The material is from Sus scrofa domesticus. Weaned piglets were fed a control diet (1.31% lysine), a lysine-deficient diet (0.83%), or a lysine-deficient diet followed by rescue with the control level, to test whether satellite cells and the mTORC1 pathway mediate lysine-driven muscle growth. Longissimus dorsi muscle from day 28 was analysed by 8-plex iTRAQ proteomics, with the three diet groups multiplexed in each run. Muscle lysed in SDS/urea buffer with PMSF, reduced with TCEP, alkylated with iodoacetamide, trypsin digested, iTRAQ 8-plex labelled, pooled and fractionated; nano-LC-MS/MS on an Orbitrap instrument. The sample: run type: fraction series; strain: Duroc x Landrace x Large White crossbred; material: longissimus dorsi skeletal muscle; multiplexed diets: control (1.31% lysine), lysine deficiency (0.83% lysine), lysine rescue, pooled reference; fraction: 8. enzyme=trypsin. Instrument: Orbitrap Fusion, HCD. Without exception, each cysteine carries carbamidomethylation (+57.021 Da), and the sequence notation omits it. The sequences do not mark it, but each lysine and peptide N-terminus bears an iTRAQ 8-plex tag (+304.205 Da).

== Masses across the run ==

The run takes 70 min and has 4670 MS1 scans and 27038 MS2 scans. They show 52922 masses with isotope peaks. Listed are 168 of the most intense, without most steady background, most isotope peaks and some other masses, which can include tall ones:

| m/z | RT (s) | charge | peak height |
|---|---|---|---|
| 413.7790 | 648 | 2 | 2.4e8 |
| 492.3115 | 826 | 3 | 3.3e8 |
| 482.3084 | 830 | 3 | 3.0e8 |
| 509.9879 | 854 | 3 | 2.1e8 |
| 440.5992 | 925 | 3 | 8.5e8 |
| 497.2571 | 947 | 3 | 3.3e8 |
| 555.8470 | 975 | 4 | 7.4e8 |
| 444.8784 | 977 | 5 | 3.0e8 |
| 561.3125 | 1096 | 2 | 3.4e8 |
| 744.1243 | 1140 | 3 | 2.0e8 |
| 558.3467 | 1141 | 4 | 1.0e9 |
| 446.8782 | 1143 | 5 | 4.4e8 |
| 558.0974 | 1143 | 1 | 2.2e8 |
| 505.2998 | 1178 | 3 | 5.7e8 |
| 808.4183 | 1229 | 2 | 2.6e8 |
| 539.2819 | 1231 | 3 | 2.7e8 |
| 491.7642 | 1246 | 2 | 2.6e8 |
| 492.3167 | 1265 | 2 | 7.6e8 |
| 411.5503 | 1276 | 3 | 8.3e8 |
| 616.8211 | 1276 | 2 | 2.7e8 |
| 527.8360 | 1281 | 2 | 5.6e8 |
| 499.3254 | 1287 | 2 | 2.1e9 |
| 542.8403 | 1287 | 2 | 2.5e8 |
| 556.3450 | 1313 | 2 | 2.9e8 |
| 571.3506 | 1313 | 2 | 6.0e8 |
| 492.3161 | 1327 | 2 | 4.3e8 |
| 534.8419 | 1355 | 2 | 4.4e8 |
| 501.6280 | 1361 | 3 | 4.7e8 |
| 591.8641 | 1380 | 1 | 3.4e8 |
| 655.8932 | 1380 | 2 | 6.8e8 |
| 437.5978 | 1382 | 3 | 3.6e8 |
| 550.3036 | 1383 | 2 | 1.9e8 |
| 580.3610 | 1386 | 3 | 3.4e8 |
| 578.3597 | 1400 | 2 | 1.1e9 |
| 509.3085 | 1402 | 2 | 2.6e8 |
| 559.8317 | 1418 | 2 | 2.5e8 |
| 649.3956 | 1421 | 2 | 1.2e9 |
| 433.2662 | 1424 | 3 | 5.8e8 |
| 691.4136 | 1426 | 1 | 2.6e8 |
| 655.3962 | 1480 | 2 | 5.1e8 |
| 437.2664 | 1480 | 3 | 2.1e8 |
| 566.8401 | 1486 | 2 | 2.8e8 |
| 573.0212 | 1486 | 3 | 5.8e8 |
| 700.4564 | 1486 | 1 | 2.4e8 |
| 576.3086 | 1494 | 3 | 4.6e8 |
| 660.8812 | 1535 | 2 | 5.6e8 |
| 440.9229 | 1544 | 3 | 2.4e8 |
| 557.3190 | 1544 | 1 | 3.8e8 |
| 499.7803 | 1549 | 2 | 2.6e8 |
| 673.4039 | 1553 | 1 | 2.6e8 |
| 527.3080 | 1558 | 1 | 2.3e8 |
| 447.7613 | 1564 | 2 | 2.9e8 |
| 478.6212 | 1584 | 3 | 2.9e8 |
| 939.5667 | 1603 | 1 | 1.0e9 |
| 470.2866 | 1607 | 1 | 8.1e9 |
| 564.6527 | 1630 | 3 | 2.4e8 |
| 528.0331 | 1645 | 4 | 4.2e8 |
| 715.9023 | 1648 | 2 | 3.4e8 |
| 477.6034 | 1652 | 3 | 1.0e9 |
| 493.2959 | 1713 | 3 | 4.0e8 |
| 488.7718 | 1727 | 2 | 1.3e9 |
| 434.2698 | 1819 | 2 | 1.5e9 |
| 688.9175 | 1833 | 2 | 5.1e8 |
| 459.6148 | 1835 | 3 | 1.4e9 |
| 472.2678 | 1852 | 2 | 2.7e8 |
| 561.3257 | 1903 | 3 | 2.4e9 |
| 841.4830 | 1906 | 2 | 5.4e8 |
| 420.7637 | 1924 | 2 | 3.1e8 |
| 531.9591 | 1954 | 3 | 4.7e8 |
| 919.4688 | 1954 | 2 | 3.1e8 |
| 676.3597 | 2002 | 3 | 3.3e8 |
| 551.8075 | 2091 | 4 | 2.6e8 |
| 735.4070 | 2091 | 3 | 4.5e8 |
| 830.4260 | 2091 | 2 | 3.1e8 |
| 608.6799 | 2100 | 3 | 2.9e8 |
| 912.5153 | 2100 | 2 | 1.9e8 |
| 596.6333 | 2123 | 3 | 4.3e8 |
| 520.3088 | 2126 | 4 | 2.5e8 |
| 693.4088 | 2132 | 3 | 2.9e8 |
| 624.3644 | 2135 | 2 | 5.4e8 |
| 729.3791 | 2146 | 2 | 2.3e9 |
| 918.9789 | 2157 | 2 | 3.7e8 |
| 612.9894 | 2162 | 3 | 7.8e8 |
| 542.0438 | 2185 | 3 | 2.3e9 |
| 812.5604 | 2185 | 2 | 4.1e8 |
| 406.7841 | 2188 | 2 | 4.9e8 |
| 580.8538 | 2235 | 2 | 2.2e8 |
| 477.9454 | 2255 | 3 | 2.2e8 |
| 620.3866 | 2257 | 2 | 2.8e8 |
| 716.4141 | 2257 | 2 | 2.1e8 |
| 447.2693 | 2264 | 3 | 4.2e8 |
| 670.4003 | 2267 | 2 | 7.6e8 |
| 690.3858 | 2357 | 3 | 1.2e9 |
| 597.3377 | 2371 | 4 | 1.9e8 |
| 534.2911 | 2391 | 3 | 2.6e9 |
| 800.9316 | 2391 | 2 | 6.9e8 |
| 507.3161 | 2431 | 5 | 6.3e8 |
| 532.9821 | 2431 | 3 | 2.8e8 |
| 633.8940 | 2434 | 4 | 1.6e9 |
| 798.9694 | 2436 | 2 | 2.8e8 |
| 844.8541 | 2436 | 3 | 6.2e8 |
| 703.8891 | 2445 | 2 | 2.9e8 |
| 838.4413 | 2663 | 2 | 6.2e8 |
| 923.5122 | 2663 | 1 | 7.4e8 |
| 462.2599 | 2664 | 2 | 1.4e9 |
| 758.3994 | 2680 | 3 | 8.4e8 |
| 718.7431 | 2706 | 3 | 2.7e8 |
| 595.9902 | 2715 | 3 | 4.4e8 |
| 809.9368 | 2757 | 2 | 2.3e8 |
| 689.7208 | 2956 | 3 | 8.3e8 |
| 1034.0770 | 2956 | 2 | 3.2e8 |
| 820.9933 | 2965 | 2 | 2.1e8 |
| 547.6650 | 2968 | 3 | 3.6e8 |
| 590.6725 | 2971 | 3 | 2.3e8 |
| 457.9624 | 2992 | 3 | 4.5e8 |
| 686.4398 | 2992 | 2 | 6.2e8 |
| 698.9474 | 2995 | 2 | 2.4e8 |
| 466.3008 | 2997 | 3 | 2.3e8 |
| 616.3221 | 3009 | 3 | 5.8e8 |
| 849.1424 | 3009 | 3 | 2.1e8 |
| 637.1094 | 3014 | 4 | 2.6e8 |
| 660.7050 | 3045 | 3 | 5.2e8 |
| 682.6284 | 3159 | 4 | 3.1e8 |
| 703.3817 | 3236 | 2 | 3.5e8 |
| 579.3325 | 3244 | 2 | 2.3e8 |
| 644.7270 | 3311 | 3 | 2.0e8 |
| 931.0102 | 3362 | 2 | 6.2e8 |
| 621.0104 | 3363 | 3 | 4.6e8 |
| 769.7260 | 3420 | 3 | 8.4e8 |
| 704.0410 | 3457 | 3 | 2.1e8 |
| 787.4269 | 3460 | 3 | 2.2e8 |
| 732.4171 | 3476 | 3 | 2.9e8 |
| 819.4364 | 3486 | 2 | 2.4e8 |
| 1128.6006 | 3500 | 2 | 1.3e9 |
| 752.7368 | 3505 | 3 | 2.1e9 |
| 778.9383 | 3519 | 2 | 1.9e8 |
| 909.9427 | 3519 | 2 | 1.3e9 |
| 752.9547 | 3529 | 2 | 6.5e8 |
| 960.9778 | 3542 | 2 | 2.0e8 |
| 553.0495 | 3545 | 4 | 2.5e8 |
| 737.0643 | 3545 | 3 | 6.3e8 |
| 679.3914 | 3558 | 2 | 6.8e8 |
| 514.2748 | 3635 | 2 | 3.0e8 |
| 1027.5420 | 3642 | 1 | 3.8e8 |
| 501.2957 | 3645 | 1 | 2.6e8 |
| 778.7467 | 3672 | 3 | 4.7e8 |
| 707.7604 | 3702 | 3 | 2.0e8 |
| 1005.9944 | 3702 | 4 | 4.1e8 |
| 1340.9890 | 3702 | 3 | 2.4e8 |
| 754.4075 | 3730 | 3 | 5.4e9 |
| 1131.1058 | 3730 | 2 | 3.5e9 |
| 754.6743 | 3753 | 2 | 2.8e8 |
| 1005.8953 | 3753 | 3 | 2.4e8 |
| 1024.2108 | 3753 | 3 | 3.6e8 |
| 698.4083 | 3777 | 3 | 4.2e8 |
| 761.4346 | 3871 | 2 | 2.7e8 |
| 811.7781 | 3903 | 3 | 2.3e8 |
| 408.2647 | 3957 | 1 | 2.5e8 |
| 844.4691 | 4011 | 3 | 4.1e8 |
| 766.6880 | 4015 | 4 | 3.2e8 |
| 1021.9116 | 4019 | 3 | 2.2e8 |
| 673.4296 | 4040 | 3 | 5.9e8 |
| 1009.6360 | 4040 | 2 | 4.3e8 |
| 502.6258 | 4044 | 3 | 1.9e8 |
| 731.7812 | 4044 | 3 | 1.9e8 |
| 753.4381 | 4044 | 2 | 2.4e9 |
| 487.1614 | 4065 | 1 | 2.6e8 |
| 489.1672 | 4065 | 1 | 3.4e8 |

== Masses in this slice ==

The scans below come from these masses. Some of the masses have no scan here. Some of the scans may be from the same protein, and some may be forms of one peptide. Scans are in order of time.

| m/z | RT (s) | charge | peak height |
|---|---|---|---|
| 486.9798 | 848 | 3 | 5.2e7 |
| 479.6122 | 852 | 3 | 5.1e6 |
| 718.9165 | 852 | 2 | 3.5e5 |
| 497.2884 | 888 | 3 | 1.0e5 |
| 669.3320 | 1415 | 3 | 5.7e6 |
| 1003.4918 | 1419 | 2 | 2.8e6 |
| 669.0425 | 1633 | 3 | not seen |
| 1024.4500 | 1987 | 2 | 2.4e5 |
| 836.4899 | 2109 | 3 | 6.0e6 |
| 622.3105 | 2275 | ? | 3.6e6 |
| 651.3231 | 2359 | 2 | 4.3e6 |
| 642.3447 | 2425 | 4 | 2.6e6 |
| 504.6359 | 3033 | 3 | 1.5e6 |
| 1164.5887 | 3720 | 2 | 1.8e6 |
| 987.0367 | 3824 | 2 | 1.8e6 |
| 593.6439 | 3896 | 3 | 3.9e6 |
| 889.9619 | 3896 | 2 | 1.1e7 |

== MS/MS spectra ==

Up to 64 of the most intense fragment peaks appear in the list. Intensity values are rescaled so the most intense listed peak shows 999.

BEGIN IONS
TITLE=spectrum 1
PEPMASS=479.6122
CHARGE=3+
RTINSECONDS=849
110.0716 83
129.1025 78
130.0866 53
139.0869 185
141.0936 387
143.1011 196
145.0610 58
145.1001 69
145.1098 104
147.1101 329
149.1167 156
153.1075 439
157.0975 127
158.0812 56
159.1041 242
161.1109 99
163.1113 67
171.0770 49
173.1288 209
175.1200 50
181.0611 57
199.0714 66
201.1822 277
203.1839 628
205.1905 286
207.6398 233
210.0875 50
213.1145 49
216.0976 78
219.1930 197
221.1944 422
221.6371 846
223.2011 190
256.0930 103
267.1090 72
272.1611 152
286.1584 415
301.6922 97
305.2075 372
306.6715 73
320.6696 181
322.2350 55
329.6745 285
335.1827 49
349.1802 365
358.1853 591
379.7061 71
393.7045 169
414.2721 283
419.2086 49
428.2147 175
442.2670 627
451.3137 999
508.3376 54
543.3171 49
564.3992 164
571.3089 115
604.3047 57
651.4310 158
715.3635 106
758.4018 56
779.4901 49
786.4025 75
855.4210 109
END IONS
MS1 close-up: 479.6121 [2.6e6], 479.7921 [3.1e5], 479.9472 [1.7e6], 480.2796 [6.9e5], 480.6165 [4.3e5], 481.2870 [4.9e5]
Best candidate: HESGASIK
Conf.: very high, 99%
Ions assigned: 110.0716 imm(H), 145.0610 int(SG), 216.0976 int(SGA), 221.6371 b1(2+), 272.1611 int(ASI), 286.1584 b2(2+), 320.6696 b3-18(2+), 329.6745 b3(2+), 349.1802 b4-18(2+), 358.1853 b4(2+), 393.7045 b5(2+), 414.2721 a1, 428.2147 b6-18(2+), 442.2670 b1, 451.3137 y1, 543.3171 a2, 564.3992 y2, 571.3089 b2, 651.4310 y3, 715.3635 b4, 758.4018 a5, 779.4901 y5, 786.4025 b5, 855.4210 b6-18

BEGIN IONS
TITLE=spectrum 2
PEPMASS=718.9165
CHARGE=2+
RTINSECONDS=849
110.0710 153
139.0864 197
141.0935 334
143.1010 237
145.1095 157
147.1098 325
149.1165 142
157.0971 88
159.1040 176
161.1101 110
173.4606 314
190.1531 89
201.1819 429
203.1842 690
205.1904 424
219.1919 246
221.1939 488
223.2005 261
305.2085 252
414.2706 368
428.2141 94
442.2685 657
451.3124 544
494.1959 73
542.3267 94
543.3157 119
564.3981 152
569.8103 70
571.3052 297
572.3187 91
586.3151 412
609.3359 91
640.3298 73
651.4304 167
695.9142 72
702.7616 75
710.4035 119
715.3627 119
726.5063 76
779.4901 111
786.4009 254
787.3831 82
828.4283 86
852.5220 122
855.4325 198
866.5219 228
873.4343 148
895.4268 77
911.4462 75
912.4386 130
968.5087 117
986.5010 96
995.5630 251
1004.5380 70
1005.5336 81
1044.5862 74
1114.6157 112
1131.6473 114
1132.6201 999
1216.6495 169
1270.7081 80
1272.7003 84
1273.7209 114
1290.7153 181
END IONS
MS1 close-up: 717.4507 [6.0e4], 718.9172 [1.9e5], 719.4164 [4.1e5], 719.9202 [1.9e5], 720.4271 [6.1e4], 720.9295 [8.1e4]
The same neutral mass as scan 1, at another charge and at about the same time. Shared peaks include that scan's b1, b2, b4, b5, y1, y2, y3 and y5.
Best candidate: HESGASIK
Conf.: very high, 99%
Ions assigned: 110.0710 imm(H), 305.2085 whole tag, 414.2706 a1, 428.2141 b6-18(2+), 442.2685 b1, 451.3124 y1, 543.3157 a2, 564.3981 y2, 571.3052 b2, 640.3298 b3-18, 651.4304 y3, 710.4035 parent-17(2+), 715.3627 b4, 779.4901 y5, 786.4009 b5, 866.5219 y6, 873.4343 b6, 968.5087 b7-18, 995.5630 y7

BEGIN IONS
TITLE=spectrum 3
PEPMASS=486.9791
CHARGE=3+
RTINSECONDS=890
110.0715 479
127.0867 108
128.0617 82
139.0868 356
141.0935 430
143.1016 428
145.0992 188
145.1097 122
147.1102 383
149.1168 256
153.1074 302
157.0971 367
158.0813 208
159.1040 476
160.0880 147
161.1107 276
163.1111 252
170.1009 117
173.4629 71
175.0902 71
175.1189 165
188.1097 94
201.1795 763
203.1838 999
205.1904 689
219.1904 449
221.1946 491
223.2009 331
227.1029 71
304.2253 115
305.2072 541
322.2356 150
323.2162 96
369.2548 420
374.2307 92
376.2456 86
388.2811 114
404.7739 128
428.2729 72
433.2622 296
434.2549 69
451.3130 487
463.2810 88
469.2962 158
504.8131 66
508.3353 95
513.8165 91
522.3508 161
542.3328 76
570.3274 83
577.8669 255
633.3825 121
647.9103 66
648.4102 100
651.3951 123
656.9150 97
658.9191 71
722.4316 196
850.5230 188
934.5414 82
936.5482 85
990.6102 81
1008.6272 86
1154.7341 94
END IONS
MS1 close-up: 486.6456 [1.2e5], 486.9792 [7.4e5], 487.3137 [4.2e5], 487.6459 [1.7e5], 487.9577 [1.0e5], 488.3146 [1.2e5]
Best candidate: unidentified

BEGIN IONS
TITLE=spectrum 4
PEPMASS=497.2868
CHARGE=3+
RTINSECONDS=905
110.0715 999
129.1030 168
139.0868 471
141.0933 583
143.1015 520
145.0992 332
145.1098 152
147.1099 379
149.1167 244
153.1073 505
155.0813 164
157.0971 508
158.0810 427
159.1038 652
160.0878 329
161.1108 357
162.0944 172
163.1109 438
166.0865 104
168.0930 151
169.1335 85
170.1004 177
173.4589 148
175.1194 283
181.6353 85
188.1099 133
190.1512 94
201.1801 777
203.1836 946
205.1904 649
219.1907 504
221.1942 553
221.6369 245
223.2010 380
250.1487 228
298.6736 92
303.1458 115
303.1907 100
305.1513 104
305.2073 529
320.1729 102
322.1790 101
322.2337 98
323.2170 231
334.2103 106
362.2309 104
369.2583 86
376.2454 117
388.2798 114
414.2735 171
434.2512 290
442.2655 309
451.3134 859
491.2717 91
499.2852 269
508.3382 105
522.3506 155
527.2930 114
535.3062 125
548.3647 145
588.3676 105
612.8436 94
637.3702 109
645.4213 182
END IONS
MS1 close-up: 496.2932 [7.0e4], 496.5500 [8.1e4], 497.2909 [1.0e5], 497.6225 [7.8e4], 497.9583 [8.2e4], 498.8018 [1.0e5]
Best candidate: HGPVSADAK
Conf.: low, 45%
Ions assigned: 110.0715 imm(H), 221.6369 b1(2+), 250.1487 b2(2+), 298.6736 b3(2+), 305.2073 whole tag, 414.2735 a1, 442.2655 b1, 451.3134 y1, 499.2852 b2, 522.3506 y2, 637.3702 y3

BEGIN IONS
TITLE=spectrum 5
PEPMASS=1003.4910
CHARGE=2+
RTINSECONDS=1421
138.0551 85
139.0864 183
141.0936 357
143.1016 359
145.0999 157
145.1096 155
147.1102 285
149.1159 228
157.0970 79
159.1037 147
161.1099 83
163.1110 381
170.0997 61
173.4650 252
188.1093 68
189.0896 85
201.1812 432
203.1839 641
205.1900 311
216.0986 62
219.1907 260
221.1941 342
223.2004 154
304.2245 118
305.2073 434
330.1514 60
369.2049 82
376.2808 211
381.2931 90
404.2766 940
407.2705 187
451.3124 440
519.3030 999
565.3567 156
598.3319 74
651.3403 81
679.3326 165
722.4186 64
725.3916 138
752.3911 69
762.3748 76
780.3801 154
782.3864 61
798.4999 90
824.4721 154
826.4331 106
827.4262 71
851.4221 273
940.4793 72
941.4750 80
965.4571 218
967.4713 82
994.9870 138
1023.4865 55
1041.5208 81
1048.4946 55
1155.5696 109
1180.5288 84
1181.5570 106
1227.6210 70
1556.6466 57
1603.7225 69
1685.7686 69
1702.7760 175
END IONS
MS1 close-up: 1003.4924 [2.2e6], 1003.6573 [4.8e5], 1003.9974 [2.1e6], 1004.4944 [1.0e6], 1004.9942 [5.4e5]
Best candidate: VDCTANTNTCNK
Conf.: very high, 99%
Ions assigned: 376.2808 a1, 404.2766 b1, 451.3124 y1, 519.3030 b2, 565.3567 y2, 651.3403 a3, 679.3326 b3, 725.3916 y3, 762.3748 b4-18, 780.3801 b4, 826.4331 y4, 851.4221 b5, 940.4793 y5, 941.4750 y5 iso1, 965.4571 b6, 994.9870 parent-17(2+), 1041.5208 y6, 1048.4946 b7-18, 1155.5696 y7

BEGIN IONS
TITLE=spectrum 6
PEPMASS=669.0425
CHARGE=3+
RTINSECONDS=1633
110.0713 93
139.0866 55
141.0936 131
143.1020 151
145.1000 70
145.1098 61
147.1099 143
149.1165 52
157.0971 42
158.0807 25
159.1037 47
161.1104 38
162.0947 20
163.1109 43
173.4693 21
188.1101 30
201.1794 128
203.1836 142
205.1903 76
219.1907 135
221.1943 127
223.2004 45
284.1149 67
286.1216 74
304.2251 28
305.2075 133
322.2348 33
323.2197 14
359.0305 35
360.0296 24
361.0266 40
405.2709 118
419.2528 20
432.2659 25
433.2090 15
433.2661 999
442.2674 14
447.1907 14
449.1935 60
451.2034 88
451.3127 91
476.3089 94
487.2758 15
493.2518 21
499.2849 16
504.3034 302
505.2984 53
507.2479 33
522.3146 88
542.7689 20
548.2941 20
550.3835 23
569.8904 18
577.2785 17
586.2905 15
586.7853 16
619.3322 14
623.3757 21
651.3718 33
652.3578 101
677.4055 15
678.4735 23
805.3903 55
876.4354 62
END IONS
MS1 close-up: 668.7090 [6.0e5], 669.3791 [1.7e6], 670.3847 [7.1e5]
Best candidate: unassigned

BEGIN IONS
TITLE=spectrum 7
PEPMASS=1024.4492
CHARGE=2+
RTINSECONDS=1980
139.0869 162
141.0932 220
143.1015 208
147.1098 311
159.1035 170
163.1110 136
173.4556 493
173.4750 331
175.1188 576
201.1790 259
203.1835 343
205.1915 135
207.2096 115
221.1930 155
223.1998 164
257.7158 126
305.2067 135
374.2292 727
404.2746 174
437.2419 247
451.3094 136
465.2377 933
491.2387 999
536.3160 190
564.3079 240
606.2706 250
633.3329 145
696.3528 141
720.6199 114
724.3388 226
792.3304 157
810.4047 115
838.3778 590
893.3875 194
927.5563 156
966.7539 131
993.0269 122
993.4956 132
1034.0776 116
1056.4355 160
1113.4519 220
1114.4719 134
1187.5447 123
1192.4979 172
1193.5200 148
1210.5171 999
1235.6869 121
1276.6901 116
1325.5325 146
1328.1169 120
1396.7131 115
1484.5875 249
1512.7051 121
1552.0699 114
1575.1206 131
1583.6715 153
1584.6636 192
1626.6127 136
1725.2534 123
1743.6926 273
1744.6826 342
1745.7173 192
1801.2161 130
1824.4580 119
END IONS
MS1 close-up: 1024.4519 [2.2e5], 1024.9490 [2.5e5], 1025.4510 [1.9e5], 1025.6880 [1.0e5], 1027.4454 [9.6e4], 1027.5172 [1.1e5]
Best candidate: CVCNPGYTGEDCGVR
Conf.: very high, 99%
Ions assigned: 175.1188 y1, 437.2419 a1, 465.2377 b1, 491.2387 y4, 536.3160 a2, 564.3079 b2, 606.2706 y5, 696.3528 a3, 724.3388 b3, 792.3304 y7, 838.3778 b4, 893.3875 y8, 1056.4355 y9, 1113.4519 y10, 1192.4979 y11-18, 1210.5171 y11, 1484.5875 y13, 1583.6715 y14, 1584.6636 y14 iso1

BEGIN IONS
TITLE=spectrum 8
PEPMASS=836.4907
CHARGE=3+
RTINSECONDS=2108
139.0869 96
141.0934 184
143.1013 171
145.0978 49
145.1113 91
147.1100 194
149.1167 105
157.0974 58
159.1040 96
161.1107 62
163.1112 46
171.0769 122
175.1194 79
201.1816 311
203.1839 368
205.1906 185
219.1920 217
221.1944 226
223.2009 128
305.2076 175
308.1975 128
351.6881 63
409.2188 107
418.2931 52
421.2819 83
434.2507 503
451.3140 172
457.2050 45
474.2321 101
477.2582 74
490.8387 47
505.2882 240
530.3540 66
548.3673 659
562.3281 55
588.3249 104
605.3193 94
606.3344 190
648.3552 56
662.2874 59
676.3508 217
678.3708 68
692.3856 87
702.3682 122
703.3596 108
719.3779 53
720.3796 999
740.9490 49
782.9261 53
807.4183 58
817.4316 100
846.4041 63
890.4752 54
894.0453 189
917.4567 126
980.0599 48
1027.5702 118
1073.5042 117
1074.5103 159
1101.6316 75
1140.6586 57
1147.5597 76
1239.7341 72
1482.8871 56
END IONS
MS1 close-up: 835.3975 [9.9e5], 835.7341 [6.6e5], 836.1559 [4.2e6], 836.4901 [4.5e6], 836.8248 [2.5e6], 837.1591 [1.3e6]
Best candidate: EATNPPIIQEEKPK selected as M+1
Conf.: very high, 99%
Ions assigned: 308.1975 int(PPI), 421.2819 int(PPII), 434.2507 b1, 451.3140 y1, 490.8387 y3(2+), 505.2882 b2, 530.3540 y2-18, 548.3673 y2, 588.3249 b3-18, 606.3344 b3, 692.3856 a4, 702.3682 b4-18, 703.3596 b4-17, 720.3796 b4, 817.4316 b5, 894.0453 y10(2+), 980.0599 b12(2+), 1027.5702 b7, 1140.6586 b8

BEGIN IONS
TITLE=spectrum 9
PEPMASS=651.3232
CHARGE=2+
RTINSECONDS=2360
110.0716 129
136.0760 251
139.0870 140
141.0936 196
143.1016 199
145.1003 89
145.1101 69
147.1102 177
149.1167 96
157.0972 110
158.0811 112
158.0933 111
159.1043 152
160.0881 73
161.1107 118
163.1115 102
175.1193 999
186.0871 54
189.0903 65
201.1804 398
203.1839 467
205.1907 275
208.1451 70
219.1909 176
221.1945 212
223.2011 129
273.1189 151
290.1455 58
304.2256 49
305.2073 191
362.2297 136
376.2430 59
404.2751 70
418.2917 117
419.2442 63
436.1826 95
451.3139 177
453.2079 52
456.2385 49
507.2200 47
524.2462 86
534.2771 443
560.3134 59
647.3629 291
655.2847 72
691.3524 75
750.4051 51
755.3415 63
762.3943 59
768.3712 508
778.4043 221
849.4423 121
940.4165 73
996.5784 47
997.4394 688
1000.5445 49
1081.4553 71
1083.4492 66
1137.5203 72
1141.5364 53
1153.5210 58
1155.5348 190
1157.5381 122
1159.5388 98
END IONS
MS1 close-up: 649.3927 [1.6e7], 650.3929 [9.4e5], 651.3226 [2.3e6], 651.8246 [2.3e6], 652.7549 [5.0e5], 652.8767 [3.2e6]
Best candidate: GGDLMAYDR
Conf.: very high, 99%
Ions assigned: 136.0760 imm(Y), 158.0933 y1-17, 175.1193 y1, 273.1189 y2-17, 290.1455 y2, 362.2297 b1, 436.1826 y3-17, 453.2079 y3, 507.2200 y4-17, 524.2462 y4, 534.2771 b3, 647.3629 b4, 655.2847 y5, 750.4051 a5, 768.3712 y6, 778.4043 b5, 849.4423 b6, 940.4165 y8

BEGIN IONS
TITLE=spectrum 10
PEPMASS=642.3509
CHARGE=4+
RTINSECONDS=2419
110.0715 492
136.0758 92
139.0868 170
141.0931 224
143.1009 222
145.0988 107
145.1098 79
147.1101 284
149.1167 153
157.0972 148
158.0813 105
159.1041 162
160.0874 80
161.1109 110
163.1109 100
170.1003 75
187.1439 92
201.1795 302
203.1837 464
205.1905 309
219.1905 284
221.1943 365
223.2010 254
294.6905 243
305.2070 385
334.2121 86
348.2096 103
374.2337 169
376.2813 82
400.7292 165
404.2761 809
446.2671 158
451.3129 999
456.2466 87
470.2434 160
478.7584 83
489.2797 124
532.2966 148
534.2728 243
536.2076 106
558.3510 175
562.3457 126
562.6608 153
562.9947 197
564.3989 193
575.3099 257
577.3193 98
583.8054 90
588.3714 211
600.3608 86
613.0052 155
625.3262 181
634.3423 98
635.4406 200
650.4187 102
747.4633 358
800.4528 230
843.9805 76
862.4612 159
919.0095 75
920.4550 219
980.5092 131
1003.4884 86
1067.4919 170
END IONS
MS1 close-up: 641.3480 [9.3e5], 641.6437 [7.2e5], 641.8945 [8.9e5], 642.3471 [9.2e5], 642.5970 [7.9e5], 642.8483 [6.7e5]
Best candidate: VPGHEDQVTISGLEPDHK
Conf.: very high, 99%
Ions assigned: 110.0715 imm(H), 294.6905 y2(2+), 348.2096 b4(2+), 376.2813 a1, 400.7292 y4(2+), 404.2761 b1, 451.3129 y1, 456.2466 y5-18(2+), 470.2434 b6(2+), 534.2728 b7(2+), 536.2076 int(PGHED), 558.3510 b3, 583.8054 b8(2+), 588.3714 y2, 625.3262 b9-18(2+), 800.4528 y4

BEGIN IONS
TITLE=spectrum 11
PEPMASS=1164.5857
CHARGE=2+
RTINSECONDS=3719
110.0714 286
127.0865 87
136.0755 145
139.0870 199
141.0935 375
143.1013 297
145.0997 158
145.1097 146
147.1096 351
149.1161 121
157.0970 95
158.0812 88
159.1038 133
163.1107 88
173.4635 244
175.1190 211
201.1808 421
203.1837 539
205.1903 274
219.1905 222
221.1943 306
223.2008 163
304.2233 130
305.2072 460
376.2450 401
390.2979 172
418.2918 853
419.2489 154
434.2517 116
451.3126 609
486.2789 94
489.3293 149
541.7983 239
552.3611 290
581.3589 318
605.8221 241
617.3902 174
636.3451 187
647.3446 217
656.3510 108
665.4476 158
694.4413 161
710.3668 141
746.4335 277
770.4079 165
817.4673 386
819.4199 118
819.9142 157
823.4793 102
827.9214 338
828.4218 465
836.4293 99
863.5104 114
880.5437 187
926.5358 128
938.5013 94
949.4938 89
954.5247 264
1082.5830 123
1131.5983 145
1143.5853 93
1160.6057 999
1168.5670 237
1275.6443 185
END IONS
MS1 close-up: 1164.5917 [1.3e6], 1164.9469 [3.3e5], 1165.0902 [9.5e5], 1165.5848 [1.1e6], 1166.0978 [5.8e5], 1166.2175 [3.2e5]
Best candidate: LYLEDDDPVQAEAYINR
Conf.: very high, 99%
Ions assigned: 136.0755 imm(Y), 175.1190 y1, 390.2979 a1, 418.2918 b1, 581.3589 b2, 636.3451 y5, 694.4413 b3, 823.4793 b4, 836.4293 y7, 938.5013 b5, 1143.5853 y10-17, 1160.6057 y10, 1168.5670 b7, 1275.6443 y11

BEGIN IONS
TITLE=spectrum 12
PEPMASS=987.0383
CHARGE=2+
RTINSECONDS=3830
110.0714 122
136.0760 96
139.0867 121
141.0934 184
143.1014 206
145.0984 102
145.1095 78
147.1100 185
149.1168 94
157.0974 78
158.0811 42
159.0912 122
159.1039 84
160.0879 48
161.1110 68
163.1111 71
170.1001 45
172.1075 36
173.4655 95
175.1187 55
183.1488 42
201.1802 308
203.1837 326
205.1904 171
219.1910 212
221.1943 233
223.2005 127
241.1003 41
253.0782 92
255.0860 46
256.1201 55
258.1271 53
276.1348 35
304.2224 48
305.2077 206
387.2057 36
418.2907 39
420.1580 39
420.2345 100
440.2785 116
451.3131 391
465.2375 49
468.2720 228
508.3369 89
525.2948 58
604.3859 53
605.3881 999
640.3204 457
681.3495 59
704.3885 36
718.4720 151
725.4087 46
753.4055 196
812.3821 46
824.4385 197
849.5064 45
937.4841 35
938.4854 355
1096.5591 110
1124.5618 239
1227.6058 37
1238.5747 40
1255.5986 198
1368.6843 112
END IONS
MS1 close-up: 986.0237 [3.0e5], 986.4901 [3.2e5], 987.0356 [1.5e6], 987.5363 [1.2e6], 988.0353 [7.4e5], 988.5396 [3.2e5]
Best candidate: YGDLANWMIPGK
Conf.: very high, 99%
Ions assigned: 136.0760 imm(Y), 159.0912 imm(W), 440.2785 a1, 451.3131 y1, 468.2720 b1, 508.3369 y2, 525.2948 b2, 605.3881 y3, 640.3204 b3, 718.4720 y4, 725.4087 a4, 753.4055 b4, 824.4385 b5, 849.5064 y5, 938.4854 b6, 1096.5591 a7, 1124.5618 b7, 1227.6058 a8, 1238.5747 b8-17, 1255.5986 b8, 1368.6843 b9

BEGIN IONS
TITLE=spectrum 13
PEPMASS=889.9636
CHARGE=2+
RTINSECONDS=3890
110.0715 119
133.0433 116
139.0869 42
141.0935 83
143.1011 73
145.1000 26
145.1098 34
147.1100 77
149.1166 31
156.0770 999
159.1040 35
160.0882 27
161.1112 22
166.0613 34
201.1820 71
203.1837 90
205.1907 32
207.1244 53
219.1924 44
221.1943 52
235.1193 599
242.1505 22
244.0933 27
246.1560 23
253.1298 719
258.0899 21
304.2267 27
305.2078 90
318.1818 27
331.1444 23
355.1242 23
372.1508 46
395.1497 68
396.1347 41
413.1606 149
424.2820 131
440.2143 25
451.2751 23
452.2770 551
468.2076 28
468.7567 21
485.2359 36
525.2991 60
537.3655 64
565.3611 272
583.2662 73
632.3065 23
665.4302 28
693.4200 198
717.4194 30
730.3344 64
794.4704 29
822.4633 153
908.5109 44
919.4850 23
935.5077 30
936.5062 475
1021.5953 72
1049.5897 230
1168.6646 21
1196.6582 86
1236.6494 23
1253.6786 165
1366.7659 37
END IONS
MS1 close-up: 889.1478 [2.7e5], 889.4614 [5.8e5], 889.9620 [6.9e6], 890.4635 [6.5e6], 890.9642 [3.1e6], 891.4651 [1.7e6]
Best candidate: FIQENIFGICPH
Conf.: very high, 99%
Ions assigned: 110.0715 imm(H), 133.0433 imm(C(cam)), 156.0770 y1, 235.1193 y2-18, 242.1505 int(IQ), 244.0933 int(EN), 253.1298 y2, 258.0899 int(CP), 318.1818 int(IFG), 331.1444 int(GIC), 372.1508 int(QEN), 395.1497 y3-18, 413.1606 y3, 424.2820 a1, 452.2770 b1, 485.2359 int(IQEN), 537.3655 a2, 565.3611 b2, 583.2662 y5, 665.4302 a3, 693.4200 b3, 730.3344 y6, 794.4704 a4, 822.4633 b4, 908.5109 a5, 919.4850 b5-17, 936.5062 b5, 1021.5953 a6, 1049.5897 b6, 1168.6646 a7, 1196.6582 b7, 1236.6494 b8-17, 1253.6786 b8, 1366.7659 b9

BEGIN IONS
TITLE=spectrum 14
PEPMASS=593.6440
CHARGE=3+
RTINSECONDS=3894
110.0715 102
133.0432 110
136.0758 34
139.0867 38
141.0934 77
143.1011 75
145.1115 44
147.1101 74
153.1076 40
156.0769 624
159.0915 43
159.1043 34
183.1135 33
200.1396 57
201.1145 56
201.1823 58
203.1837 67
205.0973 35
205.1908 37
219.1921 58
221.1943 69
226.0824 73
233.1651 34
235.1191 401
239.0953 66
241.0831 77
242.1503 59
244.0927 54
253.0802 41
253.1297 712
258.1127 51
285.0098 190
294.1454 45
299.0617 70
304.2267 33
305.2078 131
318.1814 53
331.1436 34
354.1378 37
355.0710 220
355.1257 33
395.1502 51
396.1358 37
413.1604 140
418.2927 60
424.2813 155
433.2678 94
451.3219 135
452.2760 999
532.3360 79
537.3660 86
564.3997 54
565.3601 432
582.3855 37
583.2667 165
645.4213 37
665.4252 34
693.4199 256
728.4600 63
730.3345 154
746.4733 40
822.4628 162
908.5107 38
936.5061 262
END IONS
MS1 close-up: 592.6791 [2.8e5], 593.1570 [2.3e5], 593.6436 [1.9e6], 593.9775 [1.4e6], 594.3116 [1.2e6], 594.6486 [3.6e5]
The same neutral mass as scan 13, at another charge and at about the same time. The peaks in common include scan 13's b3, b4, b5, y1, y2, y3, y5 and y6.
Best candidate: FIQENIFGICPH
Conf.: very high, 99%
Ions assigned: 110.0715 imm(H), 133.0432 imm(C(cam)), 156.0769 y1, 205.0973 int(FG), 226.0824 int(EN-18), 235.1191 y2-18, 242.1503 int(IQ), 244.0927 int(EN), 253.1297 y2, 318.1814 int(IFG), 331.1436 int(GIC), 395.1502 y3-18, 413.1604 y3, 424.2813 a1, 452.2760 b1, 537.3660 a2, 565.3601 b2, 583.2667 y5, 665.4252 a3, 693.4199 b3, 730.3345 y6, 822.4628 b4, 908.5107 a5, 936.5061 b5

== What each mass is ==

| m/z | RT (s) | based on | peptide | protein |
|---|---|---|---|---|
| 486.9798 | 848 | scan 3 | unassigned | - |
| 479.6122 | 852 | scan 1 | HESGASIK | HNRNPK |
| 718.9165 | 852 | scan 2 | HESGASIK | HNRNPK |
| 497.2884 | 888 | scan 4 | HGPVSADAK (only a guess) | TNXB, if the peptide is right |
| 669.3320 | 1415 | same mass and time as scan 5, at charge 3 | VDCTANTNTCNK | Protein disulfide-isomerase (A0A4X1VB20) |
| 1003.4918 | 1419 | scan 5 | VDCTANTNTCNK | Protein disulfide-isomerase (A0A4X1VB20) |
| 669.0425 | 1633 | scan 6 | unassigned | - |
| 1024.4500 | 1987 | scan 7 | CVCNPGYTGEDCGVR | TNXB |
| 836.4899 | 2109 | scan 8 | EATNPPIIQEEKPK selected as M+1 | Protein disulfide-isomerase (A0A4X1VB20) |
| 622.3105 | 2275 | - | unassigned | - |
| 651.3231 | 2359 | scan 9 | GGDLMAYDR | HNRNPK |
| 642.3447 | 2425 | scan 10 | VPGHEDQVTISGLEPDHK | TNXB |
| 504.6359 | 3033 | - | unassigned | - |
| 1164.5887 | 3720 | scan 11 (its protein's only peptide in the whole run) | LYLEDDDPVQAEAYINR | COPS4 (rests on one peptide) |
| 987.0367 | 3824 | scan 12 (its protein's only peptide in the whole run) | YGDLANWMIPGK | OXCT1 (rests on one peptide) |
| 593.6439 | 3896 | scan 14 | FIQENIFGICPH | Protein disulfide-isomerase (A0A4X1VB20) |
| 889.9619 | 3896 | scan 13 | FIQENIFGICPH | Protein disulfide-isomerase (A0A4X1VB20) |

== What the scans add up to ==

- Scans 1, 2 and 9: 2 peptides of Heterogeneous nuclear ribonucleoprotein K (HNRNPK, A0A8D0RY22). These scans cover residues 317-325 and 415-422 of its 464 residues.
- Scans 5, 8, 13 and 14: 3 peptides of Protein disulfide-isomerase (A0A4X1VB20). These scans cover residues 255-266, 407-418 and 655-668 of its 677 residues.
- Scans 7 and 10: 2 peptides of Tenascin XB (TNXB, K7GRK7). These scans cover residues 288-302 and 1421-1438 of its 4277 residues. Scan 4 may belong here too.